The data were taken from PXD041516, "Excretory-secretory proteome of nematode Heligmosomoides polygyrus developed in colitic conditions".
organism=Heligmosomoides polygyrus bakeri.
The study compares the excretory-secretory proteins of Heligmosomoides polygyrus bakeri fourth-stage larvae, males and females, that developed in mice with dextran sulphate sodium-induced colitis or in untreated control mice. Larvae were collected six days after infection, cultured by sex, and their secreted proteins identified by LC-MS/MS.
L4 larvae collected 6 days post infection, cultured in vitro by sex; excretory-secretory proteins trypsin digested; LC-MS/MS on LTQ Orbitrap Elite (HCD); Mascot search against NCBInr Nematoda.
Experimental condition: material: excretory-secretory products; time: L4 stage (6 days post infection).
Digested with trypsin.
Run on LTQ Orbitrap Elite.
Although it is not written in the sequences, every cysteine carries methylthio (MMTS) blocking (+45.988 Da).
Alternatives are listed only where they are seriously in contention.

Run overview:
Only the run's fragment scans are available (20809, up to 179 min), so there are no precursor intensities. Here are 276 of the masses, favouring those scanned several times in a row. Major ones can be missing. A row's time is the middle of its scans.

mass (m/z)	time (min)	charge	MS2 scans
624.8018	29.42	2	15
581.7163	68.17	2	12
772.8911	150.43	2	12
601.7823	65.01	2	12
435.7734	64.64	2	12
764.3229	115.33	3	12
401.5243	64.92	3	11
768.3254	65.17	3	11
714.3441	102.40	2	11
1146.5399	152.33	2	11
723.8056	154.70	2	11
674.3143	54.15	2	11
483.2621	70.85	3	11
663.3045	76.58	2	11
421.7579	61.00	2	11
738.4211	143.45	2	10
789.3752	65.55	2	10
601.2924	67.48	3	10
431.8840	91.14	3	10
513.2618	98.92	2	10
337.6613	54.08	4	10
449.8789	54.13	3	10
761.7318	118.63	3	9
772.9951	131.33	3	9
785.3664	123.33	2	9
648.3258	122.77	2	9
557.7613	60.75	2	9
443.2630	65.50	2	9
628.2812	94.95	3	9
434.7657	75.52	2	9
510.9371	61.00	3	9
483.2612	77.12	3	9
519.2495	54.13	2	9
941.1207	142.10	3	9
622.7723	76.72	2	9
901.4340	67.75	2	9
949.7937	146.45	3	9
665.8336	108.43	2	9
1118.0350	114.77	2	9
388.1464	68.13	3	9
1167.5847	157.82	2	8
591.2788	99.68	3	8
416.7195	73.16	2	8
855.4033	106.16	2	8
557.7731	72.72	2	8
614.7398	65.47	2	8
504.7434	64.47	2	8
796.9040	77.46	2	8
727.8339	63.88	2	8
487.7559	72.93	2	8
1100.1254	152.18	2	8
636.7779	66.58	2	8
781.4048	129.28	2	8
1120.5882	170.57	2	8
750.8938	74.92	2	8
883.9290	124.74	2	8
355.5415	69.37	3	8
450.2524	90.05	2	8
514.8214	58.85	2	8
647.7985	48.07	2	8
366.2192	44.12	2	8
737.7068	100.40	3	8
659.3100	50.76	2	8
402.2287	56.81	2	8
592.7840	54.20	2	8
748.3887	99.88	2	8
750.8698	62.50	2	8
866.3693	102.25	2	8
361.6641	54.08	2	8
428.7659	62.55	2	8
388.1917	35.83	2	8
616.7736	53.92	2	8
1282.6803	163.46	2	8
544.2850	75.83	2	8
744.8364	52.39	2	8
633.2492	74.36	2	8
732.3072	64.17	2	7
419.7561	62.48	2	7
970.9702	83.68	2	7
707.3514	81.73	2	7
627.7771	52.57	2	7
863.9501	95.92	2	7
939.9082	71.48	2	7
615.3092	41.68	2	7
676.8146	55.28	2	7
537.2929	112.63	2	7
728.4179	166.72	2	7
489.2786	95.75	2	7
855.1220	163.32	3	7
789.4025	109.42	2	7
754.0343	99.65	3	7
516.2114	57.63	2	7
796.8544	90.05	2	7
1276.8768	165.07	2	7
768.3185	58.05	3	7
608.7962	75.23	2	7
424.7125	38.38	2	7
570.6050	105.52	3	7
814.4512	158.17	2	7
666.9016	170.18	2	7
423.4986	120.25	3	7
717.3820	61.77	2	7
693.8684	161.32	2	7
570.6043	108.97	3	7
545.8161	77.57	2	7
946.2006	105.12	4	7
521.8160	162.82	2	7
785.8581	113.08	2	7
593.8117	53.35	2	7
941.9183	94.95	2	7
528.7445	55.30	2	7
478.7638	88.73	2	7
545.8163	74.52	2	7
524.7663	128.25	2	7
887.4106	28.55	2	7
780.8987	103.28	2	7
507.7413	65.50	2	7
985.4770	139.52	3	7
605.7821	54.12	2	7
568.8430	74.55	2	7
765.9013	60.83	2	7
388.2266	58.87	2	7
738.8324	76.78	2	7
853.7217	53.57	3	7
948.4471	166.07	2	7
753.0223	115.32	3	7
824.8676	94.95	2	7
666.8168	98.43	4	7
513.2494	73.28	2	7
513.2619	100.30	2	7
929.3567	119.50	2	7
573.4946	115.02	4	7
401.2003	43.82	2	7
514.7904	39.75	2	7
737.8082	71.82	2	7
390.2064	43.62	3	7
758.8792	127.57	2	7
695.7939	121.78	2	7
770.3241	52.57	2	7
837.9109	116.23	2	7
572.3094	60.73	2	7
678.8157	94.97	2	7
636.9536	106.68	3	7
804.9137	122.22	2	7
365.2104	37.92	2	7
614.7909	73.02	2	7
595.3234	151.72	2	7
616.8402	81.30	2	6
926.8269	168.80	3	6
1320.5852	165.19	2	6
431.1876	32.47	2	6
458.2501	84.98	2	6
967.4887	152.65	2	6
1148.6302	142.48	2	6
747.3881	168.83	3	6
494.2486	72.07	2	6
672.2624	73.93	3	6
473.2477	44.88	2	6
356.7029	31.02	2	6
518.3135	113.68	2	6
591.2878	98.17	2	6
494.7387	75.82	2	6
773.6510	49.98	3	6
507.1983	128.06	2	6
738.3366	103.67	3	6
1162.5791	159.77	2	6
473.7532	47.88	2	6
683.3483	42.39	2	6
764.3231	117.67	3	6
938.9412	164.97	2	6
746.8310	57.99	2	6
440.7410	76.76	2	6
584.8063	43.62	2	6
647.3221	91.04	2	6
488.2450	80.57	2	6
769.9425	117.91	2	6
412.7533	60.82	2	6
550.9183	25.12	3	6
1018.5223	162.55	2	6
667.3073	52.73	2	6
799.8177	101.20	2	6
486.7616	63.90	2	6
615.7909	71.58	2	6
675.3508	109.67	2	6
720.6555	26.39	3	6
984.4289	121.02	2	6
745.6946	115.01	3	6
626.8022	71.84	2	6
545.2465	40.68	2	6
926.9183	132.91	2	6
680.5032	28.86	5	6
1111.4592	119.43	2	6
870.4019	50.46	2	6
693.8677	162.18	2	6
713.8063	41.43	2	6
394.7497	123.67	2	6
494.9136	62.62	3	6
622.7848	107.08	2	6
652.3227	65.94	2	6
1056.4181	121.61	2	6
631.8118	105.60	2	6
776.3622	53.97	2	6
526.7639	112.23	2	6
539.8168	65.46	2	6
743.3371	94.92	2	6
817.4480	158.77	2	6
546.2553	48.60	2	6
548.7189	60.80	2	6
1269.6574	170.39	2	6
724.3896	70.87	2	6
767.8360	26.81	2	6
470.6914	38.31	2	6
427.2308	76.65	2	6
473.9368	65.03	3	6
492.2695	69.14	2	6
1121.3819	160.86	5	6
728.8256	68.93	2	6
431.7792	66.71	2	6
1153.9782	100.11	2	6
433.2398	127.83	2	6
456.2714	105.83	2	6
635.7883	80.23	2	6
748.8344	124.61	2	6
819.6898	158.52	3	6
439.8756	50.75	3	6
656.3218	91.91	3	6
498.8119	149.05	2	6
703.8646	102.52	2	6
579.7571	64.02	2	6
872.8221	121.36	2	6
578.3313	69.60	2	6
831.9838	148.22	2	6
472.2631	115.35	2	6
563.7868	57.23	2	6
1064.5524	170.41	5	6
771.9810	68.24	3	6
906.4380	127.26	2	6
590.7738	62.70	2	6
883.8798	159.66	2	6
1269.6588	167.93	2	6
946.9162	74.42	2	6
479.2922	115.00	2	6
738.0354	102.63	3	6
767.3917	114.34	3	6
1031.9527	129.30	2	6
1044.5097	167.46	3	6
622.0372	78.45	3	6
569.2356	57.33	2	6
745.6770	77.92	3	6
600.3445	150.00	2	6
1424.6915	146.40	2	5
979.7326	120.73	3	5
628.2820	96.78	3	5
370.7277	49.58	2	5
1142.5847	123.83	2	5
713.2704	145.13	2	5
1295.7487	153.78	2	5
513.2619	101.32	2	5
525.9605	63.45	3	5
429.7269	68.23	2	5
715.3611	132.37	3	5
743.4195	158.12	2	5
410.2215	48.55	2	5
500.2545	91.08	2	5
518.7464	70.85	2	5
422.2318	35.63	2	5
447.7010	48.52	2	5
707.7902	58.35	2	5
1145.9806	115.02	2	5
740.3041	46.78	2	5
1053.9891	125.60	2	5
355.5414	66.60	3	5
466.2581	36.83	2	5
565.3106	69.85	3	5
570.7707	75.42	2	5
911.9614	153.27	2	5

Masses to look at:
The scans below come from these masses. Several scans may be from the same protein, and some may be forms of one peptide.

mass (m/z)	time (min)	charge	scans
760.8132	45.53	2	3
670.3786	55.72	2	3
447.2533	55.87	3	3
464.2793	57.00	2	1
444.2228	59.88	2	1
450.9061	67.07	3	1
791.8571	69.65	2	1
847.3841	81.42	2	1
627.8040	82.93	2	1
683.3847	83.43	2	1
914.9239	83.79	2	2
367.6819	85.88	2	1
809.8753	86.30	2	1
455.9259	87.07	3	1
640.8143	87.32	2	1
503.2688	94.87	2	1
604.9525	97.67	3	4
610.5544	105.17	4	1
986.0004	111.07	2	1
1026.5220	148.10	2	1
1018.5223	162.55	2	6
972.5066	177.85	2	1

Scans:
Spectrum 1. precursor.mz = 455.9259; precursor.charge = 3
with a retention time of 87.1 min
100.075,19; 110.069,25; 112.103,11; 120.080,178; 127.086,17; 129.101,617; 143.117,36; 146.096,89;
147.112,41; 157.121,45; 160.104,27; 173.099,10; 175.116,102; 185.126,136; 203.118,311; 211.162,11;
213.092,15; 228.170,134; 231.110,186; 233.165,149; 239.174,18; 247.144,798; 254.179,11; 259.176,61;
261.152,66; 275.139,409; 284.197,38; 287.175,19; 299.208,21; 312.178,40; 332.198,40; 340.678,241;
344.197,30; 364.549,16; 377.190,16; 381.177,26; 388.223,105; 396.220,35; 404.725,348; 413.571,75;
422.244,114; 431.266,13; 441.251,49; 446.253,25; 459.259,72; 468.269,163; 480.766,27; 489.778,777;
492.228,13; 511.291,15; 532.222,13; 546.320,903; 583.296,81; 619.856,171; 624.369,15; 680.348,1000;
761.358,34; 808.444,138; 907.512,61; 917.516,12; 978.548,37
Interpreted peaks: 312.18 -> y2 | 468.27 -> y4 | 583.30 -> y5 | 680.35 -> y6 | 340.68 -> y6^2+ | 808.44 -> y7 | 404.73 -> y7^2+ | 907.51 -> y8 | 978.55 -> y9 | 489.78 -> y9^2+ | 546.32 -> y10^2+ | 364.55 -> y10^3+ | 619.86 -> y11^2+ | 413.57 -> y11^3+ | 275.14 -> b2 | 388.22 -> b3 | 459.26 -> b4 | 441.25 -> b4-18 | 100.08 -> a1 | 247.14 -> a2 | 431.27 -> a4 | 228.17 -> int. VK | 284.20 -> int. IAV | 299.21 -> int. AVK | 332.20 -> int. FIA | 110.07 -> H immonium | 120.08 -> F immonium
Top candidate: (+26.02)-TFIAVKPDGVHR (confidence 0.60)

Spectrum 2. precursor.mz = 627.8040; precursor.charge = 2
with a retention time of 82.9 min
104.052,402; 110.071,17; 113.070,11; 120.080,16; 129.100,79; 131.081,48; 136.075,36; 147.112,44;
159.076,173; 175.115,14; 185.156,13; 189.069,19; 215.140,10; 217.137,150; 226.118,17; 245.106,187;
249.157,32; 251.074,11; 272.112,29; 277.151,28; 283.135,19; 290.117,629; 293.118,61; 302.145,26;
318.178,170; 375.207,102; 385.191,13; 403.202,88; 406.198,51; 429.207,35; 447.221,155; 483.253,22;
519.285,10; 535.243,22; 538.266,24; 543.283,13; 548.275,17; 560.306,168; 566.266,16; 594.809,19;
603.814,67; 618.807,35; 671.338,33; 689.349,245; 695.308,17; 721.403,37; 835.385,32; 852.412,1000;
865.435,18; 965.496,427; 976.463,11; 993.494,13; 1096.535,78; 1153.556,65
Interpreted peaks: 147.11 -> y1 | 318.18 -> y3 | 447.22 -> y4 | 560.31 -> y5 | 689.35 -> y6 | 852.41 -> y7 | 965.50 -> y8 | 483.25 -> y8^2+ | 1096.54 -> y9 | 1153.56 -> y10 | 159.08 -> b2 | 290.12 -> b3 | 403.20 -> b4 | 566.27 -> b5 | 695.31 -> b6 | 429.21 -> y4-18 | 543.28 -> y5-17 | 671.34 -> y6-18 | 835.39 -> y7-17 | 385.19 -> b4-18 | 131.08 -> a2 | 375.21 -> a4 | 618.81 -> precursor-18^2+ | 189.07 -> int. GM | 406.20 -> int. IYE | 519.29 -> int. IYEI | 535.24 -> int. YEIE | 104.05 -> M immonium | 136.08 -> Y immonium
Top candidate: TGMIYEIEGNK (confidence 0.99)

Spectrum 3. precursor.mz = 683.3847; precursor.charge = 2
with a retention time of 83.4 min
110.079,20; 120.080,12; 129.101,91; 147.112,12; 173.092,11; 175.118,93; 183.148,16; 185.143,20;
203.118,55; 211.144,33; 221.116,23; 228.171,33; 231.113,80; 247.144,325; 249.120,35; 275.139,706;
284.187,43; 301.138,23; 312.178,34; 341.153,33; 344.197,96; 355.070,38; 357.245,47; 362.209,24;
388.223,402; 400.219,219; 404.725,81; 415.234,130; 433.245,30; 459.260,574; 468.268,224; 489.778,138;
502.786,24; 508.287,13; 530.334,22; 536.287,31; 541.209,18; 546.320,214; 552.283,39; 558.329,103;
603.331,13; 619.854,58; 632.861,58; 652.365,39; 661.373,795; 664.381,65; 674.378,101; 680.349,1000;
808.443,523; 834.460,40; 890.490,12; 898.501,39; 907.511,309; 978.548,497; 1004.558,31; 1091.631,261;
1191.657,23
Interpreted peaks: 175.12 -> y1 | 312.18 -> y2 | 468.27 -> y4 | 680.35 -> y6 | 808.44 -> y7 | 404.73 -> y7^2+ | 907.51 -> y8 | 978.55 -> y9 | 489.78 -> y9^2+ | 1091.63 -> y10 | 546.32 -> y10^2+ | 619.85 -> y11^2+ | 275.14 -> b2 | 388.22 -> b3 | 459.26 -> b4 | 558.33 -> b5 | 898.50 -> b8 | 1191.66 -> b11 | 890.49 -> y8-17 | 247.14 -> a2 | 530.33 -> a5 | 674.38 -> precursor-18^2+ | 228.17 -> int. VK | 120.08 -> F immonium
Top candidate: (+26.02)-TFIAVKPDGVHR (confidence 0.85)

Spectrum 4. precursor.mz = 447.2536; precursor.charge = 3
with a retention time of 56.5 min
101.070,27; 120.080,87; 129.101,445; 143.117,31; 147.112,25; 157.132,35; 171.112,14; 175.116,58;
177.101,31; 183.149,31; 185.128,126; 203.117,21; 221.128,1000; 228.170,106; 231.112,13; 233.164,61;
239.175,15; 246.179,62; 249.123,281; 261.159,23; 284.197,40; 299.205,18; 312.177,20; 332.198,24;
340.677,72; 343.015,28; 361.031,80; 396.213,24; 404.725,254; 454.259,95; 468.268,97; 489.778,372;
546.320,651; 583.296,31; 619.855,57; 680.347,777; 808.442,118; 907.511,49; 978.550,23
Relative to scan 3, this peptide measures about 26.02 Da lighter. Recurring here: that scan's y6, y7, y7^2+, y8, y9, y9^2+, y10^2+ and y11^2+. Shifted by that mass: scan 3's b2 to 249.12.
Interpreted peaks: 175.12 -> y1 | 312.18 -> y2 | 468.27 -> y4 | 583.30 -> y5 | 680.35 -> y6 | 340.68 -> y6^2+ | 808.44 -> y7 | 404.73 -> y7^2+ | 907.51 -> y8 | 454.26 -> y8^2+ | 978.55 -> y9 | 489.78 -> y9^2+ | 546.32 -> y10^2+ | 619.86 -> y11^2+ | 249.12 -> b2 | 396.21 -> y7-17^2+ | 231.11 -> b2-18 | 221.13 -> a2 | 143.12 -> int. AV-28 | 157.13 -> int. IA-28 | 171.11 -> int. AV | 185.13 -> int. IA | 228.17 -> int. VK | 233.16 -> int. FI-28 | 261.16 -> int. FI | 284.20 -> int. IAV | 299.21 -> int. AVK | 332.20 -> int. FIA | 120.08 -> F immonium
Top candidate: TFIAVKPDGVHR (confidence 0.99)

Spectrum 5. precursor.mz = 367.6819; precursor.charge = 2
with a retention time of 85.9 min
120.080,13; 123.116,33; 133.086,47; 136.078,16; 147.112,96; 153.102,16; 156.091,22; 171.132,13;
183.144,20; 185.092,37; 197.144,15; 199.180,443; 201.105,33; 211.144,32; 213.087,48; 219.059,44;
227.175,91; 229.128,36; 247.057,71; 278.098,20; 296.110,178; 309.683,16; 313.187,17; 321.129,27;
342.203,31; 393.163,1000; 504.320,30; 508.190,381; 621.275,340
Interpreted peaks: 393.16 -> y4 | 508.19 -> y5 | 621.28 -> y6 | 227.18 -> b2 | 342.20 -> b3 | 199.18 -> a2
Top candidate: LIDTDTG (confidence 0.70)

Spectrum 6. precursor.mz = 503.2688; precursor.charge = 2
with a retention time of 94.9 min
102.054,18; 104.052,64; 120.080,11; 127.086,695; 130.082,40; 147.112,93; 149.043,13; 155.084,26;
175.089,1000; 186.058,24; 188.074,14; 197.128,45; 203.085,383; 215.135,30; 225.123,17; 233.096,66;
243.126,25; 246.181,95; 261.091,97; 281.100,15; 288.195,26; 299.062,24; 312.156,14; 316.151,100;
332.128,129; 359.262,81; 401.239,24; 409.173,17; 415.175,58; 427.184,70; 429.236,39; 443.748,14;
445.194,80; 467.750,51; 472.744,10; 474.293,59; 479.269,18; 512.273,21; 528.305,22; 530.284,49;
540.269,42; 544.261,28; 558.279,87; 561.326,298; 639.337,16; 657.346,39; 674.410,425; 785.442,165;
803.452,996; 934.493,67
Interpreted peaks: 147.11 -> y1 | 246.18 -> y2 | 359.26 -> y3 | 474.29 -> y4 | 561.33 -> y5 | 674.41 -> y6 | 803.45 -> y7 | 934.49 -> y8 | 467.75 -> y8^2+ | 203.09 -> b2 | 332.13 -> b3 | 785.44 -> y7-18 | 175.09 -> a2 | 233.10 -> int. ME-28 | 261.09 -> int. ME | 316.15 -> int. LSD | 429.24 -> int. LSDL | 445.19 -> int. ELSD | 102.05 -> E immonium | 104.05 -> M immonium
Top candidate: AMELSDLVK (confidence 0.99)

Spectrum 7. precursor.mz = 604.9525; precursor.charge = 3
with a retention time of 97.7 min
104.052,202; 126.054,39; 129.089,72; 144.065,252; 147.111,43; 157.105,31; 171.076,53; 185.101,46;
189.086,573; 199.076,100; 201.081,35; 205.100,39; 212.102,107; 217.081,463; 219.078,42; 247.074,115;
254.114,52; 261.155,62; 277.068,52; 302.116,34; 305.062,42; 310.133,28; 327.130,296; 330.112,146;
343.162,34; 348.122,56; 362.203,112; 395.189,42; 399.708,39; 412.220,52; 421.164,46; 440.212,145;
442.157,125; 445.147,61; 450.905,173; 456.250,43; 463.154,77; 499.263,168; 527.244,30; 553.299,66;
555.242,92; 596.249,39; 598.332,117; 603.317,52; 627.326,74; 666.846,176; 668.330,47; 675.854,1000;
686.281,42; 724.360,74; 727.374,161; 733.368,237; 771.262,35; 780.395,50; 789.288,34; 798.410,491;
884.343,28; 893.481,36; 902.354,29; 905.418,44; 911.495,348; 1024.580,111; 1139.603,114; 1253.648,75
Interpreted peaks: 147.11 -> y1 | 261.16 -> y2 | 362.20 -> y3 | 499.26 -> y4 | 598.33 -> y5 | 727.37 -> y6 | 798.41 -> y7 | 399.71 -> y7^2+ | 911.50 -> y8 | 456.25 -> y8^2+ | 1024.58 -> y9 | 1139.60 -> y10 | 1253.65 -> y11 | 627.33 -> y11^2+ | 675.85 -> y12^2+ | 733.37 -> y13^2+ | 217.08 -> b2 | 348.12 -> b3 | 463.15 -> b4 | 902.35 -> b8 | 780.40 -> y7-18 | 893.48 -> y8-18 | 666.85 -> y12-18^2+ | 724.36 -> y13-18^2+ | 330.11 -> b3-18 | 771.26 -> b7-18 | 884.34 -> b8-18 | 189.09 -> a2 | 212.10 -> int. PN | 219.08 -> int. MD-28 | 247.07 -> int. MD | 327.13 -> int. DPN | 343.16 -> int. NDL | 440.21 -> int. PNDL | 442.16 -> int. DPND | 553.30 -> int. PNDLL | 104.05 -> M immonium
Top candidate: DTMDPNDLLAEVHTNK (confidence 0.99)

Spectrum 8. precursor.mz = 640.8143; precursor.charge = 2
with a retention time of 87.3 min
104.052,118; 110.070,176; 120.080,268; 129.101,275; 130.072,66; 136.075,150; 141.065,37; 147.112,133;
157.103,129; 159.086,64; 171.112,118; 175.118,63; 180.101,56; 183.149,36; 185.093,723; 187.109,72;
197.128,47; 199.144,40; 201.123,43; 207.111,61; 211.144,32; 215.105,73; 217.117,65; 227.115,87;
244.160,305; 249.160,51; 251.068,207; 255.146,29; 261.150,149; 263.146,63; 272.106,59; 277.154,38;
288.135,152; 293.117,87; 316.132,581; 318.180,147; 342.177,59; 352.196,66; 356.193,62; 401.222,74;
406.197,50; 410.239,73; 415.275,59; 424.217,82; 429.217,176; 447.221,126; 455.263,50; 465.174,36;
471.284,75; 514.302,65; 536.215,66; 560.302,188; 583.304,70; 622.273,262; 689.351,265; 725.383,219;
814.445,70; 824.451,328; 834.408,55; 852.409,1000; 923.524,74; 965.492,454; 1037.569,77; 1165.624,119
Compared with scan 2, the neutral mass is about 26.02 Da heavier. The peaks in common include that scan's y1, y3, y4, y5, y6, y7 and y8. Moved by the same mass: scan 2's b2 to 185.09, b3 to 316.13, b4 to 429.22.
Interpreted peaks: 147.11 -> y1 | 318.18 -> y3 | 447.22 -> y4 | 560.30 -> y5 | 689.35 -> y6 | 852.41 -> y7 | 965.49 -> y8 | 185.09 -> b2 | 316.13 -> b3 | 429.22 -> b4 | 834.41 -> b7 | 129.10 -> y1-18 | 288.14 -> a3 | 401.22 -> a4 | 249.16 -> int. IY-28 | 277.15 -> int. IY | 406.20 -> int. IYE | 104.05 -> M immonium | 136.08 -> Y immonium
Top candidate: (+26.02)-TGMIYEIEGNK (confidence 0.85)

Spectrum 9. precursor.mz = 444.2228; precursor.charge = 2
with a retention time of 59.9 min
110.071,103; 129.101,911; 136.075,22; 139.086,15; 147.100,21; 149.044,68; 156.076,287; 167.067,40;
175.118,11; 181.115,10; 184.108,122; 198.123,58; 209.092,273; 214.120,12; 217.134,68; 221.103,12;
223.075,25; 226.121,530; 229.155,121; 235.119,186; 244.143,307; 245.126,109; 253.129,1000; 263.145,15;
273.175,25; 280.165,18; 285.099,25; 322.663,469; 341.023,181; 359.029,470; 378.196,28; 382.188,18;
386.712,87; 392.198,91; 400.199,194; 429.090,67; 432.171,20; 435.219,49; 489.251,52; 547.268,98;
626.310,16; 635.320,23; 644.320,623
Interpreted peaks: 156.08 -> y1 | 253.13 -> y2 | 400.20 -> y3 | 547.27 -> y4 | 644.32 -> y5 | 322.66 -> y5^2+ | 386.71 -> y6^2+ | 635.32 -> b5 | 235.12 -> y2-18 | 382.19 -> y3-18 | 378.20 -> y6-17^2+ | 226.12 -> b2-18 | 435.22 -> precursor-18^2+ | 392.20 -> int. PFF | 489.25 -> int. PFFP | 110.07 -> H immonium
Top candidate: DKPFFPH (confidence 0.99)

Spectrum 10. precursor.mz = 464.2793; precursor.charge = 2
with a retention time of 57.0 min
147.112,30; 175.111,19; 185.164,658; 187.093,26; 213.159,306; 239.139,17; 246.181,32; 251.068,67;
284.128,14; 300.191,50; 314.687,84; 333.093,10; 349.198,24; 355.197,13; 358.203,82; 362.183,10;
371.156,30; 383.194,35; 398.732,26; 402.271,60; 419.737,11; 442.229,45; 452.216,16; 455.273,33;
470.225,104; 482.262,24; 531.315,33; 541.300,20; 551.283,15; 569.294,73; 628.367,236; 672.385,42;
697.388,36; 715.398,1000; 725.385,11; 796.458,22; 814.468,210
Interpreted peaks: 147.11 -> y1 | 246.18 -> y2 | 402.27 -> y4 | 531.32 -> y5 | 628.37 -> y6 | 314.69 -> y6^2+ | 715.40 -> y7 | 358.20 -> y7^2+ | 814.47 -> y8 | 213.16 -> b2 | 300.19 -> b3 | 697.39 -> y7-18 | 349.20 -> y7-18^2+ | 796.46 -> y8-18 | 398.73 -> y8-18^2+ | 185.16 -> a2 | 455.27 -> precursor-18^2+ | 371.16 -> int. SPEG | 383.19 -> int. PEGV | 482.26 -> int. PEGVV
Top candidate: IVSPEGVVK (confidence 0.99)

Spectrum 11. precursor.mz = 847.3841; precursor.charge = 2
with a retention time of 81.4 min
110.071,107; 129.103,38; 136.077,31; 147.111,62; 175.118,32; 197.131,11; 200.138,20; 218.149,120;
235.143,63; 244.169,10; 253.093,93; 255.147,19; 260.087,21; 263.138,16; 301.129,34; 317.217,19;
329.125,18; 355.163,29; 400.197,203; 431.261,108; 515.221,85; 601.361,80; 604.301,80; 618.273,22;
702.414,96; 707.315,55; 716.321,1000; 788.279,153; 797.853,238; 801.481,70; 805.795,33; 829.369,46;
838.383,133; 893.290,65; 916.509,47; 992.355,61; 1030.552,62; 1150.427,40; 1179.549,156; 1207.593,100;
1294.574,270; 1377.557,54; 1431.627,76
Interpreted peaks: 147.11 -> y1 | 218.15 -> y2 | 317.22 -> y3 | 431.26 -> y5 | 601.36 -> y7 | 702.41 -> y8 | 801.48 -> y9 | 916.51 -> y10 | 1030.55 -> y11 | 1179.55 -> y12 | 1294.57 -> y13 | 1431.63 -> y14 | 716.32 -> y14^2+ | 797.85 -> y15^2+ | 263.14 -> b2 | 400.20 -> b3 | 515.22 -> b4 | 893.29 -> b7 | 992.36 -> b8 | 1150.43 -> b10 | 1377.56 -> b13 | 129.10 -> y1-18 | 200.14 -> y2-18 | 707.32 -> y14-18^2+ | 235.14 -> a2 | 838.38 -> precursor-18^2+ | 253.09 -> int. HD | 301.13 -> int. YH | 110.07 -> H immonium | 136.08 -> Y immonium
Top candidate: VYHDCNDVTGLGGVAK (confidence 0.99)

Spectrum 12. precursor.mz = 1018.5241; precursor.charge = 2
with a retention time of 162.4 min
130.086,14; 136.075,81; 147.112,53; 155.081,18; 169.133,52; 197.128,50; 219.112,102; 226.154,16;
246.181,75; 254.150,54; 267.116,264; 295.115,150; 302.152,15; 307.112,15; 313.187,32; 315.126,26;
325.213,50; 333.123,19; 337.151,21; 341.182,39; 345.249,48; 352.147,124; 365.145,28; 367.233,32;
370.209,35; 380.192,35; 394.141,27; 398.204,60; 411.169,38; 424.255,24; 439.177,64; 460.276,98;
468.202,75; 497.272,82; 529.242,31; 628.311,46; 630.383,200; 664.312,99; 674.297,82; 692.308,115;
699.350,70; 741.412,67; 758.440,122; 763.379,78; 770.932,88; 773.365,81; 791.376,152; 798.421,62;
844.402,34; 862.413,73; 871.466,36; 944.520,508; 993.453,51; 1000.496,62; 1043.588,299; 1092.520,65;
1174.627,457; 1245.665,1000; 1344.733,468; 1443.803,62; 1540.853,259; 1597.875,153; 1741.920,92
Interpreted peaks: 147.11 -> y1 | 246.18 -> y2 | 345.25 -> y3 | 460.28 -> y4 | 630.38 -> y6 | 758.44 -> y7 | 944.52 -> y8 | 1043.59 -> y9 | 1174.63 -> y10 | 1245.67 -> y11 | 1344.73 -> y12 | 1443.80 -> y13 | 1540.85 -> y14 | 770.93 -> y14^2+ | 1597.88 -> y15 | 1741.92 -> y17 | 871.47 -> y17^2+ | 692.31 -> b7 | 791.38 -> b8 | 862.41 -> b9 | 993.45 -> b10 | 1092.52 -> b11 | 130.09 -> y1-17 | 741.41 -> y7-17 | 674.30 -> b7-18 | 773.37 -> b8-18 | 844.40 -> b9-18 | 267.12 -> a2 | 664.31 -> a7 | 763.38 -> a8 | 155.08 -> int. GP | 169.13 -> int. PV-28 | 197.13 -> int. PV | 254.15 -> int. GPV | 302.15 -> int. VAM | 333.12 -> int. MGSG | 341.18 -> int. SGPV | 367.23 -> int. PVVA | 136.08 -> Y immonium
Top candidate: YMGSGPVVAMVWQGLDVVK (confidence 0.99)

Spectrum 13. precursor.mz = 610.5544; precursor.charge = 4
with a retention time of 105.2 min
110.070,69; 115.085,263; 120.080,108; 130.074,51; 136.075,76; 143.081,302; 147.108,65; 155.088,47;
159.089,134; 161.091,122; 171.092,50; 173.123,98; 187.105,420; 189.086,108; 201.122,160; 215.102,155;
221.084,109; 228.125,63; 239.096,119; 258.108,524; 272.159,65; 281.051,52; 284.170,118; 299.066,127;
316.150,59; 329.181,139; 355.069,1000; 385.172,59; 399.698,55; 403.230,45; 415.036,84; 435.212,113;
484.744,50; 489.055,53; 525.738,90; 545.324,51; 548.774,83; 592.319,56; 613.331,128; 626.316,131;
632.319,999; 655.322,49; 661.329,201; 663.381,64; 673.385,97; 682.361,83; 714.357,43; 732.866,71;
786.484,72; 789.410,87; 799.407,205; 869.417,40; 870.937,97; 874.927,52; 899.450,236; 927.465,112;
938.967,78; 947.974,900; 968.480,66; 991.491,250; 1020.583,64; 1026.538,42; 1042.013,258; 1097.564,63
Interpreted peaks: 284.17 -> y2 | 613.33 -> y5 | 799.41 -> y6 | 927.47 -> y7 | 1026.54 -> y8 | 1097.56 -> y9 | 732.87 -> y12^2+ | 789.41 -> y13^2+ | 870.94 -> y14^2+ | 899.45 -> y15^2+ | 947.97 -> y16^2+ | 632.32 -> y16^3+ | 991.49 -> y17^2+ | 661.33 -> y17^3+ | 1042.01 -> y18^2+ | 143.08 -> b2 | 258.11 -> b3 | 938.97 -> y16-18^2+ | 115.09 -> a2 | 161.09 -> int. TS-28 | 189.09 -> int. TS | 201.12 -> int. VT | 215.10 -> int. DV | 316.15 -> int. DVT | 110.07 -> H immonium | 136.08 -> Y immonium | 159.09 -> W immonium
Top candidate: AADVTSPGYLTHEAVQWSEIHK (confidence 0.99)

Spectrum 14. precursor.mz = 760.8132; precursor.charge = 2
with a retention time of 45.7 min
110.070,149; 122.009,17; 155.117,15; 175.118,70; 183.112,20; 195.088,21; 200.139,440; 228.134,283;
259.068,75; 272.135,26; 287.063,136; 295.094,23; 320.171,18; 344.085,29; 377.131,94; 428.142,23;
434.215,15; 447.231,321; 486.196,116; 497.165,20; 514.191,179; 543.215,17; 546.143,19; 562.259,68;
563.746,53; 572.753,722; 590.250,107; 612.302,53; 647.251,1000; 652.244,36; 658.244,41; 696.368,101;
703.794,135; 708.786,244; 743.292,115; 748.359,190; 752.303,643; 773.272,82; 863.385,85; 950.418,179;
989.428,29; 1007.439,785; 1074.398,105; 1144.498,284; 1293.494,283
Interpreted peaks: 175.12 -> y1 | 447.23 -> y4 | 562.26 -> y5 | 748.36 -> y7 | 863.39 -> y8 | 950.42 -> y9 | 1007.44 -> y10 | 1144.50 -> y11 | 572.75 -> y11^2+ | 1293.49 -> y12 | 647.25 -> y12^2+ | 703.79 -> y13^2+ | 228.13 -> b2 | 377.13 -> b3 | 514.19 -> b4 | 658.24 -> b6 | 773.27 -> b7 | 1074.40 -> b10 | 272.14 -> y2-17 | 989.43 -> y10-18 | 563.75 -> y11-18^2+ | 497.17 -> b4-17 | 200.14 -> a2 | 486.20 -> a4 | 752.30 -> precursor-17^2+ | 195.09 -> int. HG | 259.07 -> int. CH-28 | 287.06 -> int. CH | 344.09 -> int. CHG | 110.07 -> H immonium
Top candidate: NICHGSDSVDSANR (confidence 0.99)

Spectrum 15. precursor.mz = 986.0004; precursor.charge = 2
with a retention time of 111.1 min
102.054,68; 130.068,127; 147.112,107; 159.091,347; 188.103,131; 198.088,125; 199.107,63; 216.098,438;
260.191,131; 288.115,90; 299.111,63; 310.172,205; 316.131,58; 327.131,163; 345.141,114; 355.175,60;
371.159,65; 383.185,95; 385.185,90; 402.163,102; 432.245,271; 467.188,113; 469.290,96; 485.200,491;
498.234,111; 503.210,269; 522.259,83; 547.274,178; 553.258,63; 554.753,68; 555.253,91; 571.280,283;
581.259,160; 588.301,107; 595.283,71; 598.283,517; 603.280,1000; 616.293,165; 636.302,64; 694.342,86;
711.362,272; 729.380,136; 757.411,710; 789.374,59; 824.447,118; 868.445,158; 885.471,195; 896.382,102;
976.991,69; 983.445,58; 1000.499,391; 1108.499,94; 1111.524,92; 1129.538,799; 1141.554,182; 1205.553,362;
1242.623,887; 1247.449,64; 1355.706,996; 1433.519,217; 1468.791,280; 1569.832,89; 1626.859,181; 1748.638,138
Interpreted peaks: 147.11 -> y1 | 432.25 -> y4 | 547.27 -> y5 | 757.41 -> y7 | 885.47 -> y8 | 1000.50 -> y9 | 1129.54 -> y10 | 1242.62 -> y11 | 1355.71 -> y12 | 1468.79 -> y13 | 1569.83 -> y14 | 1626.86 -> y15 | 216.10 -> b2 | 345.14 -> b3 | 402.16 -> b4 | 503.21 -> b5 | 616.29 -> b6 | 729.38 -> b7 | 868.45 -> y8-17 | 1111.52 -> y10-18 | 198.09 -> b2-18 | 327.13 -> b3-18 | 485.20 -> b5-18 | 598.28 -> b6-18 | 711.36 -> b7-18 | 824.45 -> b8-18 | 188.10 -> a2 | 588.30 -> a6 | 976.99 -> precursor-18^2+ | 102.05 -> E immonium
Top candidate: NTEGTILLEDQPLDGDLK (confidence 0.99)

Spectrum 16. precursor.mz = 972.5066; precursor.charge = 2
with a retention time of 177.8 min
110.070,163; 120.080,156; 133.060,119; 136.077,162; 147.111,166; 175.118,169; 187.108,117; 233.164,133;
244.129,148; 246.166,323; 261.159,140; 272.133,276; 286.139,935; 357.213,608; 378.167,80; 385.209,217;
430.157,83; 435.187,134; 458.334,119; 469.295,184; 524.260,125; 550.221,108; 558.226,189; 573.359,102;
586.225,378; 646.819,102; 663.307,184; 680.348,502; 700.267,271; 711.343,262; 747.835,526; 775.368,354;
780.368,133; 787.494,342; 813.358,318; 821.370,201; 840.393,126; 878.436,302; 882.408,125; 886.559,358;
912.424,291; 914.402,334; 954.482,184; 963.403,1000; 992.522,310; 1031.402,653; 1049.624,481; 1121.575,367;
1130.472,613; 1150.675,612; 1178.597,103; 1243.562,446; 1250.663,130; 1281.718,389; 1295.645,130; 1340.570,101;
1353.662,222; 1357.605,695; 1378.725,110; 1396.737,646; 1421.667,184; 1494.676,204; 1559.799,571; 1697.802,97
Interpreted peaks: 147.11 -> y1 | 458.33 -> y4 | 573.36 -> y5 | 787.49 -> y7 | 886.56 -> y8 | 1049.62 -> y9 | 1150.68 -> y10 | 1281.72 -> y11 | 1396.74 -> y12 | 1559.80 -> y13 | 286.14 -> b3 | 385.21 -> b4 | 663.31 -> b6 | 1378.73 -> y12-18 | 878.44 -> y15-18^2+ | 357.21 -> a4 | 378.17 -> int. DVY | 435.19 -> int. GDVY | 136.08 -> Y immonium
Top candidate: IGDVYDMTYVTLDIVVK (confidence 0.99)

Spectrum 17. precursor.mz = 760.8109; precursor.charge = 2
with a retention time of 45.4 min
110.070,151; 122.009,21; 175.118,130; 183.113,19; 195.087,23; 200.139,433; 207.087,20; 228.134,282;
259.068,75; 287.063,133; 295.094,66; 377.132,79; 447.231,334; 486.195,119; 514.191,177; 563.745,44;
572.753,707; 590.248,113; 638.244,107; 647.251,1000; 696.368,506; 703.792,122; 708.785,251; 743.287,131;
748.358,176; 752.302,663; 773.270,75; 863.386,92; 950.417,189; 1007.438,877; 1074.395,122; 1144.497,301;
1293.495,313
Same precursor as scan 14 and at about the same time. Recurring here: scan 14's y8, y9, y10, y11, y11^2+, y12, y12^2+ and y13^2+.
Interpreted peaks: 175.12 -> y1 | 447.23 -> y4 | 748.36 -> y7 | 863.39 -> y8 | 950.42 -> y9 | 1007.44 -> y10 | 1144.50 -> y11 | 572.75 -> y11^2+ | 1293.50 -> y12 | 647.25 -> y12^2+ | 703.79 -> y13^2+ | 228.13 -> b2 | 377.13 -> b3 | 514.19 -> b4 | 773.27 -> b7 | 1074.40 -> b10 | 563.75 -> y11-18^2+ | 638.24 -> y12-18^2+ | 200.14 -> a2 | 486.20 -> a4 | 752.30 -> precursor-17^2+ | 195.09 -> int. HG | 259.07 -> int. CH-28 | 287.06 -> int. CH | 110.07 -> H immonium
Top candidate: NICHGSDSVDSANR (confidence 0.99)

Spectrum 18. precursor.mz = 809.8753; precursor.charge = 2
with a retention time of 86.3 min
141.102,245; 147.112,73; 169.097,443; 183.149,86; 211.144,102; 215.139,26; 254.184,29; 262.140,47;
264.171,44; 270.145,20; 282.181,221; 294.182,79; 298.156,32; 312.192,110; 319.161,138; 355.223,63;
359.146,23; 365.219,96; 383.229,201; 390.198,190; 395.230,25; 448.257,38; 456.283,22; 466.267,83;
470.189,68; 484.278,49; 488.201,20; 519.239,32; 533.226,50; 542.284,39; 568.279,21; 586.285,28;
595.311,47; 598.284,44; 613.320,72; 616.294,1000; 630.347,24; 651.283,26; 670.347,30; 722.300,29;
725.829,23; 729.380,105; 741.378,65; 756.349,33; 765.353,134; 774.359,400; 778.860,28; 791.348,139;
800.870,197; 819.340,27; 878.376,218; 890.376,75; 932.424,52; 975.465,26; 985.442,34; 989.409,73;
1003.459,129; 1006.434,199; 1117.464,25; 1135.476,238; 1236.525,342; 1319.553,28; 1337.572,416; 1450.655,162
Interpreted peaks: 147.11 -> y1 | 262.14 -> y2 | 319.16 -> y3 | 390.20 -> y4 | 519.24 -> y5 | 616.29 -> y6 | 729.38 -> y7 | 878.38 -> y8 | 1006.43 -> y9 | 1135.48 -> y10 | 1236.53 -> y11 | 1337.57 -> y12 | 1450.66 -> y13 | 725.83 -> y13^2+ | 774.36 -> y14^2+ | 169.10 -> b2 | 282.18 -> b3 | 383.23 -> b4 | 484.28 -> b5 | 613.32 -> b6 | 741.38 -> b7 | 890.38 -> b8 | 1003.46 -> b9 | 598.28 -> y6-18 | 989.41 -> y9-17 | 1117.46 -> y10-18 | 1319.55 -> y12-18 | 765.35 -> y14-18^2+ | 264.17 -> b3-18 | 365.22 -> b4-18 | 466.27 -> b5-18 | 595.31 -> b6-18 | 985.44 -> b9-18 | 141.10 -> a2 | 254.18 -> a3 | 456.28 -> a5 | 975.47 -> a9 | 800.87 -> precursor-18^2+ | 183.15 -> int. PL-28 | 211.14 -> int. PL | 215.14 -> int. LT | 294.18 -> int. PLT-18 | 312.19 -> int. PLT | 470.19 -> int. PEAGD | 488.20 -> int. QCIP | 542.28 -> int. PLTTE
Top candidate: APLTTEQCIPEAGDK (confidence 0.99)

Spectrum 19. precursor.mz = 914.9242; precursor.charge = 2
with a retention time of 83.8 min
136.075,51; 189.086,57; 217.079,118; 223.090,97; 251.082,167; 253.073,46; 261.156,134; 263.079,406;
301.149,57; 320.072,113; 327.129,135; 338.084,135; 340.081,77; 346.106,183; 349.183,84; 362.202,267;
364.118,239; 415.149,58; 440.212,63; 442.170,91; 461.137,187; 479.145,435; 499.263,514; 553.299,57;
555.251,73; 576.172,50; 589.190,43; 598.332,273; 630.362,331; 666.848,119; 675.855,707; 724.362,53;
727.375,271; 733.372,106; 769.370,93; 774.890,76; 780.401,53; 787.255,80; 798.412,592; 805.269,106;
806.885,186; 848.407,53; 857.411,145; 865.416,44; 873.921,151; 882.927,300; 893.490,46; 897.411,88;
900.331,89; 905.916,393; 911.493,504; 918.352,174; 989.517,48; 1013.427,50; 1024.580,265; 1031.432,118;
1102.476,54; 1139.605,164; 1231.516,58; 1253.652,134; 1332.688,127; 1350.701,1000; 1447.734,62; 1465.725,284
Compared with scan 7, this peptide measures about 16.00 Da heavier. The peaks in common include scan 7's y6, y7, y8, y9, y10, y11, y12^2+ and y13^2+. Shifted by that mass: that scan's b3 to 364.12, b4 to 479.15, b8 to 918.35.
Interpreted peaks: 261.16 -> y2 | 362.20 -> y3 | 499.26 -> y4 | 598.33 -> y5 | 727.38 -> y6 | 798.41 -> y7 | 911.49 -> y8 | 1024.58 -> y9 | 1139.61 -> y10 | 1253.65 -> y11 | 1350.70 -> y12 | 675.86 -> y12^2+ | 1465.73 -> y13 | 733.37 -> y13^2+ | 806.89 -> y14^2+ | 857.41 -> y15^2+ | 364.12 -> b3 | 479.15 -> b4 | 805.27 -> b7 | 918.35 -> b8 | 1031.43 -> b9 | 1102.48 -> b10 | 1231.52 -> b11 | 780.40 -> y7-18 | 893.49 -> y8-18 | 1332.69 -> y12-18 | 666.85 -> y12-18^2+ | 724.36 -> y13-18^2+ | 774.89 -> y14-64^2+ | 848.41 -> y15-18^2+ | 346.11 -> b3-18 | 415.15 -> b4-64 | 461.14 -> b4-18 | 787.26 -> b7-18 | 1013.43 -> b9-18 | 189.09 -> a2 | 882.93 -> precursor-64^2+ | 905.92 -> precursor-18^2+ | 327.13 -> int. DPN | 440.21 -> int. PNDL | 553.30 -> int. PNDLL
Top candidate: DTM(+15.99)DPNDLLAEVHTNK (confidence 0.99)

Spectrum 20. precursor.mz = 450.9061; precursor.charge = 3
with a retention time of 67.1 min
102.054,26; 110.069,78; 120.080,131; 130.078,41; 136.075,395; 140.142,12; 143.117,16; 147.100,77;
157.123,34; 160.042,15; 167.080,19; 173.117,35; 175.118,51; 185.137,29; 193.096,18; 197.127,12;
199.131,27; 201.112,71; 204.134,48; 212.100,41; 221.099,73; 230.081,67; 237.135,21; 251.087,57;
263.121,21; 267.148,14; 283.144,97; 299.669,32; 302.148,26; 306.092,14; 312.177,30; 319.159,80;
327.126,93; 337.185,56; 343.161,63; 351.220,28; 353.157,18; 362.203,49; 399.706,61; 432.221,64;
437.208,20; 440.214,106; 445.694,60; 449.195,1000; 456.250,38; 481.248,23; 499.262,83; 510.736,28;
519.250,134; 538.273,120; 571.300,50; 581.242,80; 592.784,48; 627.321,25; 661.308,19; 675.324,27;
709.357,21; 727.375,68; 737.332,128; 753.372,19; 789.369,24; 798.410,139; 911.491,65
Against scan 7, the neutral mass is about 462.14 Da lighter. Shared peaks include that scan's y3, y4, y6, y7, y7^2+, y8, y8^2+ and y11^2+. Moved by the same mass: that scan's b8 to 440.21 (b4 here).
Interpreted peaks: 362.20 -> y3 | 499.26 -> y4 | 299.67 -> y5^2+ | 727.38 -> y6 | 798.41 -> y7 | 399.71 -> y7^2+ | 911.49 -> y8 | 456.25 -> y8^2+ | 627.32 -> y11^2+ | 212.10 -> b2 | 327.13 -> b3 | 440.21 -> b4 | 753.37 -> b7 | 481.25 -> y4-18 | 709.36 -> y6-18 | 343.16 -> int. NDL | 353.16 -> int. HTN | 102.05 -> E immonium | 110.07 -> H immonium
Top candidate: PNDLLAEVHTNK (confidence 0.99)

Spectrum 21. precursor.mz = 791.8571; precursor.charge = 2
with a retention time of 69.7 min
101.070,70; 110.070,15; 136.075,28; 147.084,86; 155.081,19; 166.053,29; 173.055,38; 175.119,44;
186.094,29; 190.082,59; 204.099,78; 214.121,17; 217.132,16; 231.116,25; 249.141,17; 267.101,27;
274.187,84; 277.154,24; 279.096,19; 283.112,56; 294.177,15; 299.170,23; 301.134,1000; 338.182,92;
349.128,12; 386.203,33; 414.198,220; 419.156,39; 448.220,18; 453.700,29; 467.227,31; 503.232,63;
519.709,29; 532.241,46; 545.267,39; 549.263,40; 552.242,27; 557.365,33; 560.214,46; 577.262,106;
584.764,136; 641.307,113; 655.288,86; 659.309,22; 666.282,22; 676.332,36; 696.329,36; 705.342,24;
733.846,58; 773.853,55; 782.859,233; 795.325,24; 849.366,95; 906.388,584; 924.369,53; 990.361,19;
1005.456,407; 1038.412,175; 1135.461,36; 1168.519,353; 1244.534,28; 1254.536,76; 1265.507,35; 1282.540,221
Interpreted peaks: 175.12 -> y1 | 338.18 -> y2 | 467.23 -> y3 | 655.29 -> y5 | 849.37 -> y7 | 906.39 -> y8 | 453.70 -> y8^2+ | 1005.46 -> y9 | 503.23 -> y9^2+ | 1168.52 -> y10 | 584.76 -> y10^2+ | 641.31 -> y11^2+ | 705.34 -> y12^2+ | 733.85 -> y13^2+ | 173.06 -> b2 | 414.20 -> b4 | 577.26 -> b5 | 676.33 -> b6 | 1244.53 -> b12 | 696.33 -> y12-18^2+ | 659.31 -> b6-17 | 386.20 -> a4 | 549.26 -> a5 | 277.15 -> int. LY | 299.17 -> int. GQL | 101.07 -> Q immonium | 110.07 -> H immonium | 136.08 -> Y immonium
Top candidate: DGQLYVGGHGMEYR selected as M+1 (confidence 0.99)

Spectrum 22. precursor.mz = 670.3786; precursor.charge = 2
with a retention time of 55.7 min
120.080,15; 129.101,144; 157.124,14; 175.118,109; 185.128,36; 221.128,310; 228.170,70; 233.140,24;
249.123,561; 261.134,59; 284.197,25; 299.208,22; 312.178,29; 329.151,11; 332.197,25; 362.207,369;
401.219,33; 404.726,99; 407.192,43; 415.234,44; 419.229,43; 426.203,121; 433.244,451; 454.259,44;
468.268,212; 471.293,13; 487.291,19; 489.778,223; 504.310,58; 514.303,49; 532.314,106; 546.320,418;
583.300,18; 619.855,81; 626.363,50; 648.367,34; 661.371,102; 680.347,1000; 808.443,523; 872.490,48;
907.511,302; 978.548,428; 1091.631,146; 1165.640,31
The same neutral mass as scan 4, in a different charge state. Shared peaks include that scan's y7, y7^2+, y8, y8^2+, y9, y9^2+, y10^2+ and y11^2+.
Interpreted peaks: 175.12 -> y1 | 312.18 -> y2 | 468.27 -> y4 | 583.30 -> y5 | 680.35 -> y6 | 808.44 -> y7 | 404.73 -> y7^2+ | 907.51 -> y8 | 454.26 -> y8^2+ | 978.55 -> y9 | 489.78 -> y9^2+ | 1091.63 -> y10 | 546.32 -> y10^2+ | 619.86 -> y11^2+ | 249.12 -> b2 | 362.21 -> b3 | 433.24 -> b4 | 532.31 -> b5 | 872.49 -> b8 | 1165.64 -> b11 | 415.23 -> b4-18 | 514.30 -> b5-18 | 221.13 -> a2 | 661.37 -> precursor-18^2+ | 185.13 -> int. IA | 228.17 -> int. VK | 284.20 -> int. IAV | 299.21 -> int. AVK | 332.20 -> int. FIA | 120.08 -> F immonium
Top candidate: TFIAVKPDGVHR (confidence 0.99)

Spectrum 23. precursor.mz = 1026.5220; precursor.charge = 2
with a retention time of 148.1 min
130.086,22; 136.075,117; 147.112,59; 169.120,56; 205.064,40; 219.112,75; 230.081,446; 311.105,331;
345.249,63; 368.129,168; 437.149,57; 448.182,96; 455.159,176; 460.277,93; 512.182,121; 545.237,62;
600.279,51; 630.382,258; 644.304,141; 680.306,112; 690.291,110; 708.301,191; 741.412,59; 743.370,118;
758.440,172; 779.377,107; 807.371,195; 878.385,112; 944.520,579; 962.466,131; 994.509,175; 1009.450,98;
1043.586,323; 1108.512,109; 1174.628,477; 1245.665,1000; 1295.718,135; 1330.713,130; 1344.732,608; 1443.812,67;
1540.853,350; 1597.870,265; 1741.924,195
Against scan 12, this peptide measures about 16.00 Da heavier. Recurring here: scan 12's y9, y10, y11, y12, y13, y14, y15 and y17. Moved by the same mass: scan 12's b7 to 708.30, b8 to 807.37, b10 to 1009.45, b11 to 1108.51.
Interpreted peaks: 147.11 -> y1 | 345.25 -> y3 | 460.28 -> y4 | 630.38 -> y6 | 758.44 -> y7 | 944.52 -> y8 | 1043.59 -> y9 | 1174.63 -> y10 | 1245.67 -> y11 | 1344.73 -> y12 | 1443.81 -> y13 | 1540.85 -> y14 | 1597.87 -> y15 | 1741.92 -> y17 | 311.11 -> b2 | 368.13 -> b3 | 455.16 -> b4 | 512.18 -> b5 | 708.30 -> b7 | 807.37 -> b8 | 1009.45 -> b10 | 1108.51 -> b11 | 130.09 -> y1-17 | 741.41 -> y7-17 | 437.15 -> b4-18 | 448.18 -> b5-64 | 545.24 -> b6-64 | 644.30 -> b7-64 | 690.29 -> b7-18 | 743.37 -> b8-64 | 680.31 -> a7 | 779.38 -> a8 | 205.06 -> int. M(+15.99)G | 136.08 -> Y immonium
Top candidate: YM(+15.99)GSGPVVAMVWQGLDVVK (confidence 0.99)

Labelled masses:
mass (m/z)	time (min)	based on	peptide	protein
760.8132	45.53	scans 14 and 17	NICHGSDSVDSANR	Nucleoside diphosphate kinase (A0A183FHH5)
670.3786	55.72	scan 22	TFIAVKPDGVHR	Nucleoside diphosphate kinase (A0A183FHH5)
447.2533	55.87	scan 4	TFIAVKPDGVHR	Nucleoside diphosphate kinase (A0A183FHH5)
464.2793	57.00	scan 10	IVSPEGVVK	apy-4
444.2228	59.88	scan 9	DKPFFPH	Nucleoside diphosphate kinase (A0A183FHH5)
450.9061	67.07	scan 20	PNDLLAEVHTNK	Transthyretin-like family protein (A0A183FP05)
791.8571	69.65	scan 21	DGQLYVGGHGMEYR selected as M+1	apy-4
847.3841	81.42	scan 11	VYHDCNDVTGLGGVAK	Transthyretin-like family protein (A0A183G4U9)
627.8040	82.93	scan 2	TGMIYEIEGNK	apy-4
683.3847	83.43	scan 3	(+26.02)-TFIAVKPDGVHR	Nucleoside diphosphate kinase (A0A183FHH5)
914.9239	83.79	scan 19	DTM(+15.99)DPNDLLAEVHTNK	Transthyretin-like family protein (A0A183FP05)
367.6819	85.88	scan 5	LIDTDTG (uncertain)	Transthyretin-like family protein (A0A183G4U9), if the peptide is right
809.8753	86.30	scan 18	APLTTEQCIPEAGDK	apy-4
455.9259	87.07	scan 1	(+26.02)-TFIAVKPDGVHR (uncertain)	Nucleoside diphosphate kinase (A0A183FHH5), if the peptide is right
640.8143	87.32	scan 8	(+26.02)-TGMIYEIEGNK	apy-4
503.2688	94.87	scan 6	AMELSDLVK	apy-4
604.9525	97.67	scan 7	DTMDPNDLLAEVHTNK	Transthyretin-like family protein (A0A183FP05)
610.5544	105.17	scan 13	AADVTSPGYLTHEAVQWSEIHK	apy-4
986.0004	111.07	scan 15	NTEGTILLEDQPLDGDLK	apy-4
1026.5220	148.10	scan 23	YM(+15.99)GSGPVVAMVWQGLDVVK	Nucleoside diphosphate kinase (A0A183FHH5)
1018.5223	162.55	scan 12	YMGSGPVVAMVWQGLDVVK	Nucleoside diphosphate kinase (A0A183FHH5)
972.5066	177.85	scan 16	IGDVYDMTYVTLDIVVK	Transthyretin-like family protein (A0A183FP05)

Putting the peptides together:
- Scans 2, 6, 8, 10, 13, 15, 18 and 21: 7 peptides of Apyrase-4 (apy-4, G4WZY0). These scans cover residues 21-35, 96-104, 116-126, 153-166, 182-190, 204-225 and 311-328 of its 335 residues.
- Scans 3, 4, 9, 12, 14, 17, 22 and 23: 4 peptides of Nucleoside diphosphate kinase (HPBE_LOCUS6223, A0A183FHH5). These scans cover residues 36-47, 86-92, 96-114 and 144-157 of its 182 residues. Scan 1 may belong here too.
- Scans 7, 16, 19 and 20: 3 peptides of Transthyretin-like family protein (HPBE_LOCUS9297, A0A183FP05). These scans cover residues 48-63 and 108-124 of its 130 residues.